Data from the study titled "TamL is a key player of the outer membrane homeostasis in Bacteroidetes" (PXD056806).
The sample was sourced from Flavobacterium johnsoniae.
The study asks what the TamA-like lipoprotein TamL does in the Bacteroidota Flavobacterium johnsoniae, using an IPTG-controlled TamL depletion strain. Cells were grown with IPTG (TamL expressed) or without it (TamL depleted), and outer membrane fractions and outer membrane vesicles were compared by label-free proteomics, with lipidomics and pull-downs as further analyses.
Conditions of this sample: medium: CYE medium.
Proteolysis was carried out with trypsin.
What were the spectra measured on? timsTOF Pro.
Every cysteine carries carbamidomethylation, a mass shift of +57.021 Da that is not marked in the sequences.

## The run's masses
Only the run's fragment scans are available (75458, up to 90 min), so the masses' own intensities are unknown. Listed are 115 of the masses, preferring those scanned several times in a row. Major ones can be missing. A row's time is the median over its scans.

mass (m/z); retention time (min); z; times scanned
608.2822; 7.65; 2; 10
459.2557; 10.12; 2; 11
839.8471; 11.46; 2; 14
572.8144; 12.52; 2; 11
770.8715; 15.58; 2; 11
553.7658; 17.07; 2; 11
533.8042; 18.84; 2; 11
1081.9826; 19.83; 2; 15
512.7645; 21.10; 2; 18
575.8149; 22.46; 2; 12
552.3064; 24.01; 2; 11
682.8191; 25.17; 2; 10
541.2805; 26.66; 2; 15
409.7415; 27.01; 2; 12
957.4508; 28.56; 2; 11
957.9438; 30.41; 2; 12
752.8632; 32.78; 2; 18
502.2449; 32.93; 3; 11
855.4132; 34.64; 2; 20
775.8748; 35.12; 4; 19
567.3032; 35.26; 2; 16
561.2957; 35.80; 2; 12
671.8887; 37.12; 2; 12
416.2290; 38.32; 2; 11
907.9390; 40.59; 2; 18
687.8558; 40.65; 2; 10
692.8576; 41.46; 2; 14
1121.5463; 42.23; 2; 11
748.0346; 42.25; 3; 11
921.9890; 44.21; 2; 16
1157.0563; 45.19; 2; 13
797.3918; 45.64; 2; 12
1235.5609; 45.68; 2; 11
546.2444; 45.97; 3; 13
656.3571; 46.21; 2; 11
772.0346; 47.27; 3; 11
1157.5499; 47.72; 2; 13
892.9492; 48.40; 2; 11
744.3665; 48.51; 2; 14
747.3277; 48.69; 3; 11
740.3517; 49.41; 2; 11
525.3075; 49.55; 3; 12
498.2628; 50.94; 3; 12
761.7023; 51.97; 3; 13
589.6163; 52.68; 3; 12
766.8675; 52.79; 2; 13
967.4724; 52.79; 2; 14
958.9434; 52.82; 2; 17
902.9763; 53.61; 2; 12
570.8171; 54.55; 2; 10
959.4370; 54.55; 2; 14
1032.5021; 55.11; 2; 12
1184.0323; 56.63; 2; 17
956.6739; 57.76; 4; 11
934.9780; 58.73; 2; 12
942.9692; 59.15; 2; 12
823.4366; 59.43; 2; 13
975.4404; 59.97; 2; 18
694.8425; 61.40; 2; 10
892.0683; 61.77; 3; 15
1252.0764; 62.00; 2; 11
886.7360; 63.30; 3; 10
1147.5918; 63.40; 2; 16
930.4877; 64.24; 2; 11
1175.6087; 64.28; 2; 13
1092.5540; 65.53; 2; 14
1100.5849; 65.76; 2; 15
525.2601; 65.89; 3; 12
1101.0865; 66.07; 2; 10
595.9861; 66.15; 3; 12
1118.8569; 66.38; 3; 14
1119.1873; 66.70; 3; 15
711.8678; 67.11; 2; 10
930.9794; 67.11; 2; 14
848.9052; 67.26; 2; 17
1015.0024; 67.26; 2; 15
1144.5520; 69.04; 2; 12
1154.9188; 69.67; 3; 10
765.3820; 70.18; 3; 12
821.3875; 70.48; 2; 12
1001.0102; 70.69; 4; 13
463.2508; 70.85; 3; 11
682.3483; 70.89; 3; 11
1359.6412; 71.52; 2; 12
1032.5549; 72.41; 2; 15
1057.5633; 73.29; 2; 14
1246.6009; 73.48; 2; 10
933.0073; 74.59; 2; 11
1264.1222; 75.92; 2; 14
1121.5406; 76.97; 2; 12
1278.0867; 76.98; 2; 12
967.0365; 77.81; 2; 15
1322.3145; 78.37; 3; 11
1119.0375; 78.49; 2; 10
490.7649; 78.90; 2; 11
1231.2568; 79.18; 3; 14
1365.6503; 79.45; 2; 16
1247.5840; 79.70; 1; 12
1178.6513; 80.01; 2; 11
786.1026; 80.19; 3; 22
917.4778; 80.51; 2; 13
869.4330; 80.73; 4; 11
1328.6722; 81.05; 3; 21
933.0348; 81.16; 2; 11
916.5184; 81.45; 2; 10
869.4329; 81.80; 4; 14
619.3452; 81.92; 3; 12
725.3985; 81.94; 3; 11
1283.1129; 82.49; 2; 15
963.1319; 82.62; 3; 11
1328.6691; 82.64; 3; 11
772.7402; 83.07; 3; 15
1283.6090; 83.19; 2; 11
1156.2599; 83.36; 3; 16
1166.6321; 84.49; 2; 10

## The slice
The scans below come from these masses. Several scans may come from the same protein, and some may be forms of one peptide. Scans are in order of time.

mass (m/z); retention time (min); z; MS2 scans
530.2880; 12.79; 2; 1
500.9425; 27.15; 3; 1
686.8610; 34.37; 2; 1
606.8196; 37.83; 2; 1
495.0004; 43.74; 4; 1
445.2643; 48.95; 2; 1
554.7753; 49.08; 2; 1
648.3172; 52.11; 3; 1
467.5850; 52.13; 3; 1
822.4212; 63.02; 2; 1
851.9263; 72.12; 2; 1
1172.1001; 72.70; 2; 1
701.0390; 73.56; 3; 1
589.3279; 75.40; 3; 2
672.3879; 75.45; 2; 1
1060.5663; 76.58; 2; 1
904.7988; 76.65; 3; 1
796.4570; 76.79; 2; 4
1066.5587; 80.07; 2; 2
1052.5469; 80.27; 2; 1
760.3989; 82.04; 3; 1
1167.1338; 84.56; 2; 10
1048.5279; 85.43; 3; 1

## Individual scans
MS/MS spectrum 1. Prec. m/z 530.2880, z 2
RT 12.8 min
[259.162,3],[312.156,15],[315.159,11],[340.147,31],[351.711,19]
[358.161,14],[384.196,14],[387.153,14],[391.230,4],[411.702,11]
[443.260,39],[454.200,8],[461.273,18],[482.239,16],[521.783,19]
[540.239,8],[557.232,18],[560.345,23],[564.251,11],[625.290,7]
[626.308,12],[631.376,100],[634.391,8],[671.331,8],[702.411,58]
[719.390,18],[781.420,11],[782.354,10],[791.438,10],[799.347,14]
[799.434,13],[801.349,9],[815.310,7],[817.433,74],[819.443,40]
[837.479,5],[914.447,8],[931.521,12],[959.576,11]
Ranked matches:
#1 ELDAAVAKDK 99%
Protein: Efflux transporter, RND family, MFP subunit (Fjoh_0906, A5FLI1)
Matched peaks:
* 461.273 = y4
* 560.345 = y5
* 631.376 = y6
* 702.411 = y7
* 351.711 = y7++
* 817.433 = y8
* 358.161 = b3
* 443.260 = y4-H2O
* 799.434 = y8-H2O
* 340.147 = b3-H2O
* 781.420 = b8-NH3
* 521.783 = precursor-NH3++

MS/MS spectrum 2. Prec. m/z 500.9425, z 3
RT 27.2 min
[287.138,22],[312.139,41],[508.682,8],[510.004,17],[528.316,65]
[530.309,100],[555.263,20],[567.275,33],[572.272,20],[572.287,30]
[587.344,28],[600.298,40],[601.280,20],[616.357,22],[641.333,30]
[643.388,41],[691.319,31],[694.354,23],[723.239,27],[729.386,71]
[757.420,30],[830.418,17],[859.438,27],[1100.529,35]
Ranked matches:
#1 KLANTSNELNQIR 90%
Protein: Uncharacterized protein (Fjoh_1153, A5FKT6)
Matched peaks:
* 530.309 = y4
* 643.388 = y5
* 528.316 = b5
* 729.386 = b7
* 287.138 = int ANT

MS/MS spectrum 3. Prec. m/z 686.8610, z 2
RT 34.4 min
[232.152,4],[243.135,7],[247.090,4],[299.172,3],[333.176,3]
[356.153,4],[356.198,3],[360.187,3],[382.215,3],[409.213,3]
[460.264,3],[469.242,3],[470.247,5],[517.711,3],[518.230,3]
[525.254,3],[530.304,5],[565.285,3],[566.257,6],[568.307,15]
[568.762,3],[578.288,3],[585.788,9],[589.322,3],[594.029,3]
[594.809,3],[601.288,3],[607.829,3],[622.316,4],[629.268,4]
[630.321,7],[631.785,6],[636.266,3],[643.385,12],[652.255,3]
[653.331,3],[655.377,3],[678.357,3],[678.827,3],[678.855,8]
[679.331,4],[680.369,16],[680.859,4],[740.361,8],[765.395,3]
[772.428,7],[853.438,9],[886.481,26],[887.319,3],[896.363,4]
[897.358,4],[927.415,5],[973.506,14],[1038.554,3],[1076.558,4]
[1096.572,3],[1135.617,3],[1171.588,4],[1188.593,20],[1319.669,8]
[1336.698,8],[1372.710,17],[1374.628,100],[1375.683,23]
Compared with scan 2, the neutral mass is about 128.10 Da lighter. Recurring here: scan 2's y4 and y5. Moved by the same mass: that scan's b7 to 601.288 (b6 here).
Ranked matches:
#1 LANTSNELNQIR 99%
Protein: Uncharacterized protein (Fjoh_1153, A5FKT6)
Matched peaks:
* 530.304 = y4
* 643.385 = y5
* 772.428 = y6
* 886.481 = y7
* 973.506 = y8
* 1188.593 = y10
* 594.809 = y10++
* 630.321 = y11++
* 299.172 = b3
* 601.288 = b6
* 1171.588 = y10-NH3
* 585.788 = y10-H2O++
* 382.215 = b4-H2O
* 469.242 = b5-H2O
* 678.357 = precursor-NH3++
* 1372.710 = precursor

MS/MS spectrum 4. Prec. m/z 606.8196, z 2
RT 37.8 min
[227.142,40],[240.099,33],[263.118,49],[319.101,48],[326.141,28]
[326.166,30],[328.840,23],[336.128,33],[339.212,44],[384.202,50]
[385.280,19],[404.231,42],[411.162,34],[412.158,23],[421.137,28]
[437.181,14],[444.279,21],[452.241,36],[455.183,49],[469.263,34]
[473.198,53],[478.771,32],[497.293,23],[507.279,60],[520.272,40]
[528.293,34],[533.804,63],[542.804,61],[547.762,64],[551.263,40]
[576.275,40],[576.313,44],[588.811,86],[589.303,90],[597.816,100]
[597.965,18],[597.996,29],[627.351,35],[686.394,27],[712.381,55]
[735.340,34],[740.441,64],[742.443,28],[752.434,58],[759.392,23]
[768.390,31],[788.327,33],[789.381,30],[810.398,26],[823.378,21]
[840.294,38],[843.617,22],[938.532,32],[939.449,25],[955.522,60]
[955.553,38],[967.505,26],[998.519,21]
Ranked matches:
#1 EQNTIVHFPK 90%
Protein: Uncharacterized protein (Fjoh_1153, A5FKT6)
Matched peaks:
* 528.293 = y4
* 627.351 = y5
* 740.441 = y6
* 955.522 = y8
* 473.198 = b4
* 227.142 = y2-NH3
* 469.263 = y8-H2O++
* 240.099 = b2-H2O
* 455.183 = b4-H2O
* 597.816 = precursor-H2O++
* 384.202 = int VHF

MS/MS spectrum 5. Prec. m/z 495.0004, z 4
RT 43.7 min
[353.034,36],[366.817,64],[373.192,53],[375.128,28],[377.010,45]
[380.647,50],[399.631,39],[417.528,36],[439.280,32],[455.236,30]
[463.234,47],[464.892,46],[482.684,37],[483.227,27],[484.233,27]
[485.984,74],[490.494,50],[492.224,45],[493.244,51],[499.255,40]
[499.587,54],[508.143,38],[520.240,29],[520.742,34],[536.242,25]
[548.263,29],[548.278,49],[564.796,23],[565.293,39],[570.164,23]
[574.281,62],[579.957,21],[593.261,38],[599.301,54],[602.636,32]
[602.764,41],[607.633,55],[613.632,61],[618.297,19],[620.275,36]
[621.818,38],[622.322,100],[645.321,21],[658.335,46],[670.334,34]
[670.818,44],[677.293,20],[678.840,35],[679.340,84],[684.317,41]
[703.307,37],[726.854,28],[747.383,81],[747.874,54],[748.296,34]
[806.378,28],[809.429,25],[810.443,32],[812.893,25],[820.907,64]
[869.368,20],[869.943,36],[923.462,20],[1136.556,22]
Ranked matches: unidentified

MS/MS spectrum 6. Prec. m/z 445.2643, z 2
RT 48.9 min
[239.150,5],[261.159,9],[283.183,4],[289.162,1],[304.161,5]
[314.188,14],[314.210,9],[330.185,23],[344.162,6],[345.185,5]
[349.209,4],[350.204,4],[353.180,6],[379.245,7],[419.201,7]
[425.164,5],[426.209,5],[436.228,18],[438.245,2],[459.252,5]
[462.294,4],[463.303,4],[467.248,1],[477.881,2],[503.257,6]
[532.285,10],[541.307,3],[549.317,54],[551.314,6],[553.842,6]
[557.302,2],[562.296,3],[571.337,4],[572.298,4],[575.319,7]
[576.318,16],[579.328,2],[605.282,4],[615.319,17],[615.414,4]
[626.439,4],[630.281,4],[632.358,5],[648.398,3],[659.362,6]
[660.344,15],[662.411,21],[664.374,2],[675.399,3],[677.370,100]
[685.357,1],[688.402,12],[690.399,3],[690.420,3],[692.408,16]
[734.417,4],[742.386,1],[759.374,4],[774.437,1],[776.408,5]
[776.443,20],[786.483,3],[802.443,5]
Ranked matches:
#1 IVQLFNR 95%
Protein: ABC-type multidrug transport system, ATPase and permease component (SAMN05444388_102198, A0A1M5IPG6)
Matched peaks:
* 289.162 = y2
* 436.228 = y3
* 549.317 = y4
* 677.370 = y5
* 776.443 = y6
* 419.201 = y3-NH3
* 532.285 = y4-NH3
* 660.344 = y5-NH3
* 261.159 = int LF
* 503.257 = int QLFN

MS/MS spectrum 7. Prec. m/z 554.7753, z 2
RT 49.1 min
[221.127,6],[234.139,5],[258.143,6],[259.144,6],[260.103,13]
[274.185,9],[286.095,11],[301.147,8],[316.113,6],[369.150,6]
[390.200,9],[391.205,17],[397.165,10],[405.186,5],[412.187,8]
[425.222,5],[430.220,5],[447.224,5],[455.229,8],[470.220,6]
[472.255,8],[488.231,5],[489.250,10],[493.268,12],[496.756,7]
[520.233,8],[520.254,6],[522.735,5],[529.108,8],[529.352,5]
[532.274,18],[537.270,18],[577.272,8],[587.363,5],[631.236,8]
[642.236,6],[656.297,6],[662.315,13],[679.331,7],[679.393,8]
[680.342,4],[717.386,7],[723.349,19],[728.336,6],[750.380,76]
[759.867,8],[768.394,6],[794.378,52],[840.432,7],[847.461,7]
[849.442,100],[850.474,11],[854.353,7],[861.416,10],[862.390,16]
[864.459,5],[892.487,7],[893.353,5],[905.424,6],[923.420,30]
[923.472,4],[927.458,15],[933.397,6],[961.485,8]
Ranked matches:
#1 MQVAFEEVR 99%
Protein: ABC-type multidrug transport system, ATPase and permease component (SAMN05444388_102198, A0A1M5IPG6)
Matched peaks:
* 274.185 = y2
* 532.274 = y4
* 679.331 = y5
* 750.380 = y6
* 849.442 = y7
* 425.222 = y7++
* 489.250 = y8++
* 260.103 = b2
* 430.220 = b4
* 577.272 = b5
* 662.315 = y5-NH3

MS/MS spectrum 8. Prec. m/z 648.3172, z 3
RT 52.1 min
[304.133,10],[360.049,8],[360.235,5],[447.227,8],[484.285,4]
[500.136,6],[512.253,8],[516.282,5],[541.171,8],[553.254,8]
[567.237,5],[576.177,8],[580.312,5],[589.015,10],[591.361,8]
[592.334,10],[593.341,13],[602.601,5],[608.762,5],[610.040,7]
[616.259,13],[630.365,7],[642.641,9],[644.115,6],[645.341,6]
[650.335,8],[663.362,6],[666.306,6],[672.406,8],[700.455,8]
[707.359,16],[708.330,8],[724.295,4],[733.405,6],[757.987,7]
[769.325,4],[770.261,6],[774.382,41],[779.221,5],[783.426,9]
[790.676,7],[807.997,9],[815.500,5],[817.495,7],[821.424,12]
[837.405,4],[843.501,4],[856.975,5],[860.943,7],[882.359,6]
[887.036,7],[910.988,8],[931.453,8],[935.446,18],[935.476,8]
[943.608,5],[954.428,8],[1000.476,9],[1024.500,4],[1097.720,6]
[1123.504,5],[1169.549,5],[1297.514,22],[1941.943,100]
Ranked matches:
#1 RPEVYEFSDIDMTGKR 90%
Protein: Asparagine synthetase B (SAMN05444388_10314, A0A1M5KC50)
Matched peaks:
* 360.235 = y3
* 592.334 = y5
* 707.359 = y6
* 935.476 = y8
* 1169.549 = y10
* 645.341 = b5
* 774.382 = b6
* 1123.504 = b9
* 553.254 = b9-H2O++
* 642.641 = precursor-NH3+++

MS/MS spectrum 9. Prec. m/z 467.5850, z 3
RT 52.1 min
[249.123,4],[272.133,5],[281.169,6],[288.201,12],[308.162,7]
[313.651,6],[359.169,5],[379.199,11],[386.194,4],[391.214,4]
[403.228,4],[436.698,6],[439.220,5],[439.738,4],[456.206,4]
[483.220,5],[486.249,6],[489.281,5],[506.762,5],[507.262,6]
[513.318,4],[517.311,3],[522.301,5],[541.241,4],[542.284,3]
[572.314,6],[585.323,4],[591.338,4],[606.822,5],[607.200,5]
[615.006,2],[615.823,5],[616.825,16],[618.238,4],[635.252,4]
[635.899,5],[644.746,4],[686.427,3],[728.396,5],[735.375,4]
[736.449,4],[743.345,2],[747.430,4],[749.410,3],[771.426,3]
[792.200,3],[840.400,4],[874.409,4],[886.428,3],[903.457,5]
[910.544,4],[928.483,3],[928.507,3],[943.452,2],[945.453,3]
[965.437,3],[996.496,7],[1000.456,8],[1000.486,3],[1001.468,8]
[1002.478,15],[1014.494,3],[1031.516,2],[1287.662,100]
Ranked matches:
#1 LGSIQDLDRDIR 75%
#2 something unlisted 25%
Protein: Uncharacterized protein (Fjoh_1153, A5FKT6), if the peptide is right
Matched peaks:
* 288.201 = y2
* 403.228 = y3
* 615.823 = y10++
* 1287.662 = y11
* 506.762 = y8-H2O++
* 606.822 = y10-H2O++
* 507.262 = y8-H2O++ isotope

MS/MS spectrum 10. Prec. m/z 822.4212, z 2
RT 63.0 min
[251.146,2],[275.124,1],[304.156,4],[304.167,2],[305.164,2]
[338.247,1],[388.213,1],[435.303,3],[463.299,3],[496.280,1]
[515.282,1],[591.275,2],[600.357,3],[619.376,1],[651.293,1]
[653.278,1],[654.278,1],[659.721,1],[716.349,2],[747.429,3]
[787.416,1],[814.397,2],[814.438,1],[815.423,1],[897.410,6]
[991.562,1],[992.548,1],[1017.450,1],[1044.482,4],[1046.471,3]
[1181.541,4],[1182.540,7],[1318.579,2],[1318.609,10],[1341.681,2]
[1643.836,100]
Ranked matches:
#1 VLIHHFMLFSDER 99%
Protein: DNA-directed RNA polymerase subunit alpha (rpoA, A0A1J7BX58)
Matched peaks:
* 304.167 = y2
* 653.278 = y5
* 897.410 = y7
* 1044.482 = y8
* 1181.541 = y9
* 591.275 = y9++
* 1318.609 = y10
* 716.349 = y11++
* 463.299 = b4
* 600.357 = b5
* 747.429 = b6
* 991.562 = b8
* 496.280 = b8++
* 651.293 = y10-NH3++
* 1643.836 = precursor

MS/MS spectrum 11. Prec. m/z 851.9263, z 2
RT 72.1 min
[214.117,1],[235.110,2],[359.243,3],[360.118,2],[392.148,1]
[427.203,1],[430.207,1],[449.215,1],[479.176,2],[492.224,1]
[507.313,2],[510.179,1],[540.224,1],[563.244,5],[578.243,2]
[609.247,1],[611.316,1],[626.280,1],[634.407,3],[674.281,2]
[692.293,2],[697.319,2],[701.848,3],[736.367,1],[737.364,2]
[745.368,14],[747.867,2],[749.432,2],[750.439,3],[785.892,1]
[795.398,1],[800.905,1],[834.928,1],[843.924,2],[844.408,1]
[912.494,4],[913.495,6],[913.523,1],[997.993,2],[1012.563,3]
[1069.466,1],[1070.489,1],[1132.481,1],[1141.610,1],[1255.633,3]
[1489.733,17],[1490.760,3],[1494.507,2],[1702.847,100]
Ranked matches: not identified

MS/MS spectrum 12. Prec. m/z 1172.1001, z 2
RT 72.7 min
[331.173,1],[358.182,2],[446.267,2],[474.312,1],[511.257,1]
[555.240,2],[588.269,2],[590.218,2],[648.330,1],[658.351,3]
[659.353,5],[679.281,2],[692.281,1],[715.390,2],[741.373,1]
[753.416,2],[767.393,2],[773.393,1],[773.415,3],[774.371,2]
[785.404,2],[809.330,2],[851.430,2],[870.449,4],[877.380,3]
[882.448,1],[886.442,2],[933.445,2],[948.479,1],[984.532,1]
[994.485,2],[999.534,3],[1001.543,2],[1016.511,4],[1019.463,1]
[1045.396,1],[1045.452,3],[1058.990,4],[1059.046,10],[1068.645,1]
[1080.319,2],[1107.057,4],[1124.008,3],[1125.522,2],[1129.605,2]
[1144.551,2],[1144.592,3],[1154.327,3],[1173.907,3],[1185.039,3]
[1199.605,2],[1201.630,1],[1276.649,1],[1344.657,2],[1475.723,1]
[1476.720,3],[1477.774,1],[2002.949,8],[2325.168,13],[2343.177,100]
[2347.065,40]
Ranked matches:
#1 IDPTTGTVTIEAQFPNPDGTLR 90%
Protein: Efflux transporter, RND family, MFP subunit (Fjoh_0906, A5FLI1)
Matched peaks:
* 446.267 = y4
* 658.351 = y6
* 1016.511 = y9
* 1144.592 = y10
* 1344.657 = y12
* 785.404 = b8
* 886.442 = b9
* 999.534 = b10
* 1199.605 = b12
* 851.430 = y8-H2O
* 1107.057 = y21-NH3++
* 767.393 = b8-H2O
* 2343.177 = precursor

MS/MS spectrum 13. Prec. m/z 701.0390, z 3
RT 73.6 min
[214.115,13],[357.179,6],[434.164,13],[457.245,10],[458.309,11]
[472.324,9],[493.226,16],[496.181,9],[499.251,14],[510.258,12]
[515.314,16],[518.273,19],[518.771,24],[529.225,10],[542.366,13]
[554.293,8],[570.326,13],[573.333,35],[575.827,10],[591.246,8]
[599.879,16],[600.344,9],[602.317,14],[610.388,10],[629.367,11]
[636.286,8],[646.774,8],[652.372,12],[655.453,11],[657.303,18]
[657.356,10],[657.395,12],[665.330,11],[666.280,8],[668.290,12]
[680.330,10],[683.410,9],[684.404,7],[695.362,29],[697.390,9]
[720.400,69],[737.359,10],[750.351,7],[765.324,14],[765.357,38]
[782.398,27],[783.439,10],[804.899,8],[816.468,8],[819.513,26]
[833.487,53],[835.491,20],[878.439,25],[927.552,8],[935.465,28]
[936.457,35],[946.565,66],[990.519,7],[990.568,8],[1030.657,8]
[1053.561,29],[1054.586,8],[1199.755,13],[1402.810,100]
Ranked matches:
#1 HGLADDGVIGIGTISALNYSK 90%
Protein: Peptidoglycan-binding domain 1 protein (Fjoh_1767, A5FJ17)
Matched peaks:
* 695.362 = y6
* 782.398 = y7
* 1053.561 = y10
* 666.280 = b7
* 765.357 = b8
* 878.439 = b9
* 935.465 = b10
* 518.273 = y10-H2O++
* 518.771 = y10-NH3++
* 591.246 = b6-H2O
* 737.359 = a8
* 357.179 = int GLAD
Likely also present: VNDKLLFDLGLR (2+, m/z 701.91): b4 457.245, y4 458.309, b5 570.326, y5 573.333, b6 683.410, y6 720.400, y7 833.487

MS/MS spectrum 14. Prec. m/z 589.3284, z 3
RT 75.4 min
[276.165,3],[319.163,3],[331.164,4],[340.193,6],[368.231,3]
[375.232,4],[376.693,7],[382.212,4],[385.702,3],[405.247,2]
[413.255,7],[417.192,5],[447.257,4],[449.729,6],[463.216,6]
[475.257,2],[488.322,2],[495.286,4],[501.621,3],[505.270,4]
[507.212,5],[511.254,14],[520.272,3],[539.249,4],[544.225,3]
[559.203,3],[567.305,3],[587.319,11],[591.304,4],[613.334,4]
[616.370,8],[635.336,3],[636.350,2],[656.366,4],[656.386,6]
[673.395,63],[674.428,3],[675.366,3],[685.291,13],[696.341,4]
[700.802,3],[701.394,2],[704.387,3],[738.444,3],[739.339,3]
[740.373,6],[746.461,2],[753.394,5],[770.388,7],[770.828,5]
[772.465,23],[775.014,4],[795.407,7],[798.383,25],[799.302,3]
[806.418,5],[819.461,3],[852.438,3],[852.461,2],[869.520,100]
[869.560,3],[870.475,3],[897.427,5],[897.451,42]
Ranked matches:
#1 MKYFDLVPVGQLVTR 99%
Protein: ABC-type multidrug transport system, ATPase and permease component (SAMN05444388_102198, A0A1M5IPG6)
Matched peaks:
* 276.165 = y2
* 375.232 = y3
* 488.322 = y4
* 616.370 = y5
* 673.395 = y6
* 772.465 = y7
* 869.520 = y8
* 685.291 = b5
* 798.383 = b6
* 897.451 = b7
* 656.366 = y6-NH3
* 770.388 = a6
* 539.249 = int YFDL

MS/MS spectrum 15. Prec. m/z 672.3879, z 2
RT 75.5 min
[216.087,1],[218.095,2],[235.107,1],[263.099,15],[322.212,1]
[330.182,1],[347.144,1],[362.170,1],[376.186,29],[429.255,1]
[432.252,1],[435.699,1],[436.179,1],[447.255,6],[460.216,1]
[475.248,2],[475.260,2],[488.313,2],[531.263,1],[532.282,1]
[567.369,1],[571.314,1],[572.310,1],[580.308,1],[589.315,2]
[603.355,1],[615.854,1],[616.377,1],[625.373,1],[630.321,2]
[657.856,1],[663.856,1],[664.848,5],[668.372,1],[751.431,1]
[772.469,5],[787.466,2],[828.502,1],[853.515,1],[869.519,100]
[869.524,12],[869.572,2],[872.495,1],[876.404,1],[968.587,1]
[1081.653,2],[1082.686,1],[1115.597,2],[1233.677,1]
Against scan 14, the neutral mass is about 422.20 Da lighter. The peaks in common include scan 14's y4, y5, y7 and y8. Moved by the same mass: scan 14's b6 to 376.186 (b3 here), b7 to 475.260 (b4 here).
Ranked matches:
#1 FDLVPVGQLVTR 99%
Protein: ABC-type multidrug transport system, ATPase and permease component (SAMN05444388_102198, A0A1M5IPG6)
Matched peaks:
* 488.313 = y4
* 616.377 = y5
* 772.469 = y7
* 869.519 = y8
* 968.587 = y9
* 1081.653 = y10
* 263.099 = b2
* 376.186 = b3
* 475.260 = b4
* 572.310 = b5
* 235.107 = a2

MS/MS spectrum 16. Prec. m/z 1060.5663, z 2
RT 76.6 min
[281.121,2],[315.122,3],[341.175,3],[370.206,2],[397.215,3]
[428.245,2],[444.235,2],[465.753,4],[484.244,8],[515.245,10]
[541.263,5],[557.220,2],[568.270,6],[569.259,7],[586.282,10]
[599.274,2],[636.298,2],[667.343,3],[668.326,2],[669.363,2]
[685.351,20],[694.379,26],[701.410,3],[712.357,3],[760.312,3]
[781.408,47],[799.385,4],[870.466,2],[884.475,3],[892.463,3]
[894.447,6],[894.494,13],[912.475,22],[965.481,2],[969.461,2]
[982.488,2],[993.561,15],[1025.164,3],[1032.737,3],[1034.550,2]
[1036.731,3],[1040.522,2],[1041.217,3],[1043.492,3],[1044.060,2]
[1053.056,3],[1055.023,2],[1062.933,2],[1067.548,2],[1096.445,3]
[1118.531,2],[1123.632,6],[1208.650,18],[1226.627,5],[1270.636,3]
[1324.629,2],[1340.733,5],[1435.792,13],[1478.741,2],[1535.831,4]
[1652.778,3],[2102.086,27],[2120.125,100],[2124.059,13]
Ranked matches:
#1 SLDAQAVNLSQVISPLSYSK 99%
Protein: Uncharacterized protein (Fjoh_1153, A5FKT6)
Matched peaks:
* 397.215 = y3
* 484.244 = y4
* 694.379 = y6
* 781.408 = y7
* 894.494 = y8
* 993.561 = y9
* 1208.650 = y11
* 1435.792 = y13
* 515.245 = b5
* 586.282 = b6
* 685.351 = b7
* 799.385 = b8
* 912.475 = b9
* 1226.627 = b12
* 568.270 = b6-H2O
* 569.259 = b6-NH3
* 667.343 = b7-H2O
* 668.326 = b7-NH3
* 982.488 = b10-NH3
* 2120.125 = precursor
* 370.206 = int AQAV

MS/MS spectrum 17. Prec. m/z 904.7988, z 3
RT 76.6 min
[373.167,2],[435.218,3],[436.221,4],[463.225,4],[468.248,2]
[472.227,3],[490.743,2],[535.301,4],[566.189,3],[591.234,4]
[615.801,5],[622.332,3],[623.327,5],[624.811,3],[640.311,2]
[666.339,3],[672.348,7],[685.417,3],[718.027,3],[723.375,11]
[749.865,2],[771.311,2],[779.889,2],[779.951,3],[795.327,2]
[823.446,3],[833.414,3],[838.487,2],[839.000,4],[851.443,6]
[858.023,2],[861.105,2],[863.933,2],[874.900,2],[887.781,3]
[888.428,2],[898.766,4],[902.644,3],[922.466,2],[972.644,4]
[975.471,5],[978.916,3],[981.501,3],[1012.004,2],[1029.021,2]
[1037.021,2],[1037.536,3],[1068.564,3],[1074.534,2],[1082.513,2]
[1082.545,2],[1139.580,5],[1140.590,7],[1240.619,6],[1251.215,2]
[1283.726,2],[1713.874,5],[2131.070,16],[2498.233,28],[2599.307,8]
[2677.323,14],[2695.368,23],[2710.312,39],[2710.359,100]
Ranked matches:
#1 ITGYFGILHPIATFNSEQTSVNFR 99%
Protein: Outer membrane protein beta-barrel domain-containing protein (Fjoh_3381, A5FEI0)
Matched peaks:
* 535.301 = y4
* 622.332 = y5
* 723.375 = y6
* 851.443 = y7
* 490.743 = y8++
* 1037.536 = y18++
* 2131.070 = y19
* 1139.580 = y20++
* 2498.233 = y22
* 2599.307 = y23
* 435.218 = b4
* 1283.726 = b12
* 823.446 = b15++
* 833.414 = y7-H2O
* 1029.021 = y18-NH3++
* 1240.619 = y22-H2O++
* 922.466 = b17-H2O++
* 1037.021 = b19-H2O++

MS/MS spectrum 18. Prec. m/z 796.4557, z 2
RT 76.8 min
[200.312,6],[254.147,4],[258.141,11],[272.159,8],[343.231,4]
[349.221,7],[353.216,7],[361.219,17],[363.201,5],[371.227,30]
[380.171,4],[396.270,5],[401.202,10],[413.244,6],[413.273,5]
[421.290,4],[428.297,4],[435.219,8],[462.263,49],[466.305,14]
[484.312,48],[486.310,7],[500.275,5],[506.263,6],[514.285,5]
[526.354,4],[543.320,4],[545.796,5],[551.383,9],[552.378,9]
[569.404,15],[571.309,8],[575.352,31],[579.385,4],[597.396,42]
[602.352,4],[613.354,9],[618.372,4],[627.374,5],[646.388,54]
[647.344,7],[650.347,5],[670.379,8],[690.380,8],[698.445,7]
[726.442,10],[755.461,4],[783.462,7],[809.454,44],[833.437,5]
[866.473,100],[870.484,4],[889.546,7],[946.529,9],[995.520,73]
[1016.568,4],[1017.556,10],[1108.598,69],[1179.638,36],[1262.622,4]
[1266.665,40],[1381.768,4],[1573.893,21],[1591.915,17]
Ranked matches:
#1 VLLSALEGYAITSVR 99%
Protein: DNA-directed RNA polymerase subunit alpha (rpoA, A0A1J7BX58)
Matched peaks:
* 361.219 = y3
* 462.263 = y4
* 575.352 = y5
* 646.388 = y6
* 809.454 = y7
* 866.473 = y8
* 995.520 = y9
* 1108.598 = y10
* 1179.638 = y11
* 1266.665 = y12
* 690.380 = y13++
* 413.273 = b4
* 484.312 = b5
* 597.396 = b6
* 726.442 = b7
* 783.462 = b8
* 946.529 = b9
* 1017.556 = b10
* 545.796 = y10-H2O++
* 466.305 = b5-H2O
* 579.385 = b6-H2O
* 569.404 = a6
* 698.445 = a7
* 755.461 = a8
* 1591.915 = precursor
* 272.159 = int LSA
* 401.202 = int SALE

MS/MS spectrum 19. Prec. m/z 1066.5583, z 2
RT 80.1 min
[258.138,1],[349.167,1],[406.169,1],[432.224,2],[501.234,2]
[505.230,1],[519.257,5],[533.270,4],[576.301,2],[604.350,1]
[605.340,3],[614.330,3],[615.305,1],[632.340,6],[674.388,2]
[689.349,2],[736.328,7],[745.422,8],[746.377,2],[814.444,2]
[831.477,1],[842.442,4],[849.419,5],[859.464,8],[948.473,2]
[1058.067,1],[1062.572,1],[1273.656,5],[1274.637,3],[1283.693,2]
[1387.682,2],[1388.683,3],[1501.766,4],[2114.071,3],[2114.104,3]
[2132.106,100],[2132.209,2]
Ranked matches:
#1 ISGFQVLNPDLVICNLDSK 99%
Protein: DNA-directed RNA polymerase subunit alpha (rpoA, A0A1J7BX58)
Matched peaks:
* 349.167 = y3
* 576.301 = y5
* 736.328 = y6
* 849.419 = y7
* 948.473 = y8
* 1273.656 = y11
* 1387.682 = y12
* 533.270 = b5
* 632.340 = b6
* 745.422 = b7
* 859.464 = b8
* 1283.693 = b12
* 614.330 = b6-H2O
* 615.305 = b6-NH3
* 842.442 = b8-NH3
* 2132.106 = precursor
* 432.224 = int GFQV
* 1388.683 = y12 isotope

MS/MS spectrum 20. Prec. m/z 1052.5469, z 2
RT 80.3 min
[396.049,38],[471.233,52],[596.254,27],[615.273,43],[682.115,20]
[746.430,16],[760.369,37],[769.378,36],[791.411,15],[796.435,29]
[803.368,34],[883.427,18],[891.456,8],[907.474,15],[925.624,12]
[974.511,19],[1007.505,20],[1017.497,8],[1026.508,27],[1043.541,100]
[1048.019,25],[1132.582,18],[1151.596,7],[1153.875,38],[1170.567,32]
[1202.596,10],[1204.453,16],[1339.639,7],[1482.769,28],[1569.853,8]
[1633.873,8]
Ranked matches:
#1 NWGLGTSSTLINNIAQWTK 90%
Protein: Phosphomevalonate kinase (SAMN05444388_101525, A0A1M5GQT5)
Matched peaks:
* 746.430 = y6
* 974.511 = y8
* 1633.873 = y15
* 471.233 = b4
* 803.368 = b8
* 1017.497 = b10
* 1043.541 = precursor-H2O++

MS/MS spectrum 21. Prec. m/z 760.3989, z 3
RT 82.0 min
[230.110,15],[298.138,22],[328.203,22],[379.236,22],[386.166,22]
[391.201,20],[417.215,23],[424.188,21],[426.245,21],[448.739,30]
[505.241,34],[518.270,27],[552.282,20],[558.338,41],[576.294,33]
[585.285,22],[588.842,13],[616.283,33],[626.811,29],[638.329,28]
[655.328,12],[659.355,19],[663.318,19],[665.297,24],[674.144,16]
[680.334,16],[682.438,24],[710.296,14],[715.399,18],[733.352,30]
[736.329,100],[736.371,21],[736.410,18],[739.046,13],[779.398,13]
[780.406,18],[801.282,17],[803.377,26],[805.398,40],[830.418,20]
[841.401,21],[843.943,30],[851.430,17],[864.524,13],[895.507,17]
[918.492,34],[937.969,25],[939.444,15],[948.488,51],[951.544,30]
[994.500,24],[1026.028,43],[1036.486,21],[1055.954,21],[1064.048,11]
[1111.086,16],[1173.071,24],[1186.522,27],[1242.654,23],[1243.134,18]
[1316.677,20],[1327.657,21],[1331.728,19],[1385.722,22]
Against scan 19, this peptide measures about 147.07 Da heavier. The peaks in common include scan 19's y5, y6 and y8. Moved by the same mass: that scan's b5 to 680.334 (b6 here), b6 to 779.398 (b7 here).
Ranked matches:
#1 FISGFQVLNPDLVICNLDSK 90%
Protein: DNA-directed RNA polymerase subunit alpha (rpoA, A0A1J7BX58)
Matched peaks:
* 576.294 = y5
* 736.329 = y6
* 948.488 = y8
* 937.969 = y16++
* 552.282 = b5
* 680.334 = b6
* 779.398 = b7
* 663.318 = b6-NH3

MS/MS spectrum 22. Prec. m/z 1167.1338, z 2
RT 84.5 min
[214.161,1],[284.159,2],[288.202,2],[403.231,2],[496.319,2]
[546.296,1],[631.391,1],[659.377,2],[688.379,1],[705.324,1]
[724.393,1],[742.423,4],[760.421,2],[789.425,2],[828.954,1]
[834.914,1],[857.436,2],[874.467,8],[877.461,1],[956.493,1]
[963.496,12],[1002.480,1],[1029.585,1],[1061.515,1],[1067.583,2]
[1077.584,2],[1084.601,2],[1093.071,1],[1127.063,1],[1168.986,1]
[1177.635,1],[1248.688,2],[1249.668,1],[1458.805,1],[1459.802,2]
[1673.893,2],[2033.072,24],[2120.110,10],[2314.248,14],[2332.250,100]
Ranked matches:
#1 IVSPVYTNPIATISSSWLDIR as its M+1 isotope 90%
Protein: RagB/SusD domain protein (Fjoh_4558, A5FB66)
Matched peaks:
* 288.202 = y2
* 403.231 = y3
* 789.425 = y6
* 963.496 = y8
* 1177.635 = y10
* 1458.805 = y13
* 1673.893 = y15
* 2033.072 = y18
* 2120.110 = y19
* 496.319 = b5
* 659.377 = b6
* 760.421 = b7
* 874.467 = b8
* 1084.601 = b10
* 742.423 = b7-H2O
* 857.436 = b8-NH3
* 1067.583 = b10-NH3
* 2332.250 = precursor
* 284.159 = int VSP
* 1459.802 = y13 isotope

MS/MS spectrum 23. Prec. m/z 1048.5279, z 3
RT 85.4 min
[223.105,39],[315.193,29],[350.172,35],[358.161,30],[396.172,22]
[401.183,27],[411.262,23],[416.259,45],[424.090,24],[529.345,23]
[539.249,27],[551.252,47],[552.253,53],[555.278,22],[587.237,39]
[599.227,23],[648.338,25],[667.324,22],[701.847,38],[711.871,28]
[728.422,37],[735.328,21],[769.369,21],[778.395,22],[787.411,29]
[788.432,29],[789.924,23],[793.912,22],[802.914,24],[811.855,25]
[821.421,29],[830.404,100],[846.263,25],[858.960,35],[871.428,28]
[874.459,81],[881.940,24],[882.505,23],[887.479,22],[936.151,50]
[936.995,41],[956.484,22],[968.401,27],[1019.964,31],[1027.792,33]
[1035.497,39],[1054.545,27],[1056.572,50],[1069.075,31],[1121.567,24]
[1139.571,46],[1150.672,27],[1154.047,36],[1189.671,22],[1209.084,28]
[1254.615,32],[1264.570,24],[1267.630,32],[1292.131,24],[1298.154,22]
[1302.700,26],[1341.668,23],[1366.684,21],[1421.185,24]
Ranked matches:
#1 SYVSNPSILILDEATSSIDTYSEELIQR 90%
Protein: ABC-type multidrug transport system, ATPase and permease component (SAMN05444388_102198, A0A1M5IPG6)
Matched peaks:
* 416.259 = y3
* 529.345 = y4
* 874.459 = y7
* 1366.684 = y11
* 1035.497 = y18++
* 350.172 = b3
* 551.252 = b5
* 735.328 = b7
* 1302.700 = b12
* 1121.567 = y9-NH3
* 1139.571 = y20-H2O++
* 830.404 = b8-H2O
* 1056.572 = b10-H2O
* 223.105 = a2
* 358.161 = int LDE
* 411.262 = int PSIL

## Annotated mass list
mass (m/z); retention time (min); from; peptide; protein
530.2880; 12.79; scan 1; ELDAAVAKDK; Efflux transporter, RND family, MFP subunit (A5FLI1)
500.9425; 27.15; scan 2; KLANTSNELNQIR; Uncharacterized protein (A5FKT6)
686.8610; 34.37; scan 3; LANTSNELNQIR; Uncharacterized protein (A5FKT6)
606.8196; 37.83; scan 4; EQNTIVHFPK; Uncharacterized protein (A5FKT6)
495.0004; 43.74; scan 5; unknown; -
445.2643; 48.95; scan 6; IVQLFNR; ABC-type multidrug transport system, ATPase and permease component (A0A1M5IPG6)
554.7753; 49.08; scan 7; MQVAFEEVR; ABC-type multidrug transport system, ATPase and permease component (A0A1M5IPG6)
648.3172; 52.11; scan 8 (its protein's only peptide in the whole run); RPEVYEFSDIDMTGKR; Asparagine synthetase B (A0A1M5KC50) (rests on one peptide)
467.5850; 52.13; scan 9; LGSIQDLDRDIR (uncertain); Uncharacterized protein (A5FKT6), if the peptide is right
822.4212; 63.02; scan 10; VLIHHFMLFSDER; rpoA
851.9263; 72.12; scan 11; unknown; -
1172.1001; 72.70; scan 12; IDPTTGTVTIEAQFPNPDGTLR; Efflux transporter, RND family, MFP subunit (A5FLI1)
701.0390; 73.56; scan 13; HGLADDGVIGIGTISALNYSK; Peptidoglycan-binding domain 1 protein (A5FJ17)
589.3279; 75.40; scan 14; MKYFDLVPVGQLVTR; ABC-type multidrug transport system, ATPase and permease component (A0A1M5IPG6)
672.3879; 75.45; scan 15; FDLVPVGQLVTR; ABC-type multidrug transport system, ATPase and permease component (A0A1M5IPG6)
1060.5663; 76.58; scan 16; SLDAQAVNLSQVISPLSYSK; Uncharacterized protein (A5FKT6)
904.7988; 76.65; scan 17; ITGYFGILHPIATFNSEQTSVNFR; Outer membrane protein beta-barrel domain-containing protein (A5FEI0)
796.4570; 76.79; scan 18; VLLSALEGYAITSVR; rpoA
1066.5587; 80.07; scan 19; ISGFQVLNPDLVICNLDSK; rpoA
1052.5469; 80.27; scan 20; NWGLGTSSTLINNIAQWTK; Phosphomevalonate kinase (A0A1M5GQT5)
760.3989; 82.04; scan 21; FISGFQVLNPDLVICNLDSK; rpoA
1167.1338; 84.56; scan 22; IVSPVYTNPIATISSSWLDIR as its M+1 isotope; RagB/SusD domain protein (A5FB66)
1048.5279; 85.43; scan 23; SYVSNPSILILDEATSSIDTYSEELIQR; ABC-type multidrug transport system, ATPase and permease component (A0A1M5IPG6)

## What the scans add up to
- Scans 1 and 12: 2 peptides of Efflux transporter, RND family, MFP subunit (Fjoh_0906, A5FLI1). These scans cover residues 145-154 and 266-287 of its 391 residues.
- Scans 2, 3, 4 and 16: 4 peptides of Uncharacterized protein (Fjoh_1153, A5FKT6). These scans cover residues 91-100, 335-347 and 435-454 of its 566 residues. Scan 9 may belong here too.
- Scans 6, 7, 14, 15 and 23: 5 peptides of ABC-type multidrug transport system, ATPase and permease component (SAMN05444388_102198, A0A1M5IPG6). These scans cover residues 111-125, 187-195, 214-220 and 493-520 of its 584 residues.
- Scans 10, 18, 19 and 21: 4 peptides of DNA-directed RNA polymerase subunit alpha (rpoA, A0A1J7BX58). These scans cover residues 44-58, 118-137 and 220-232 of its 330 residues.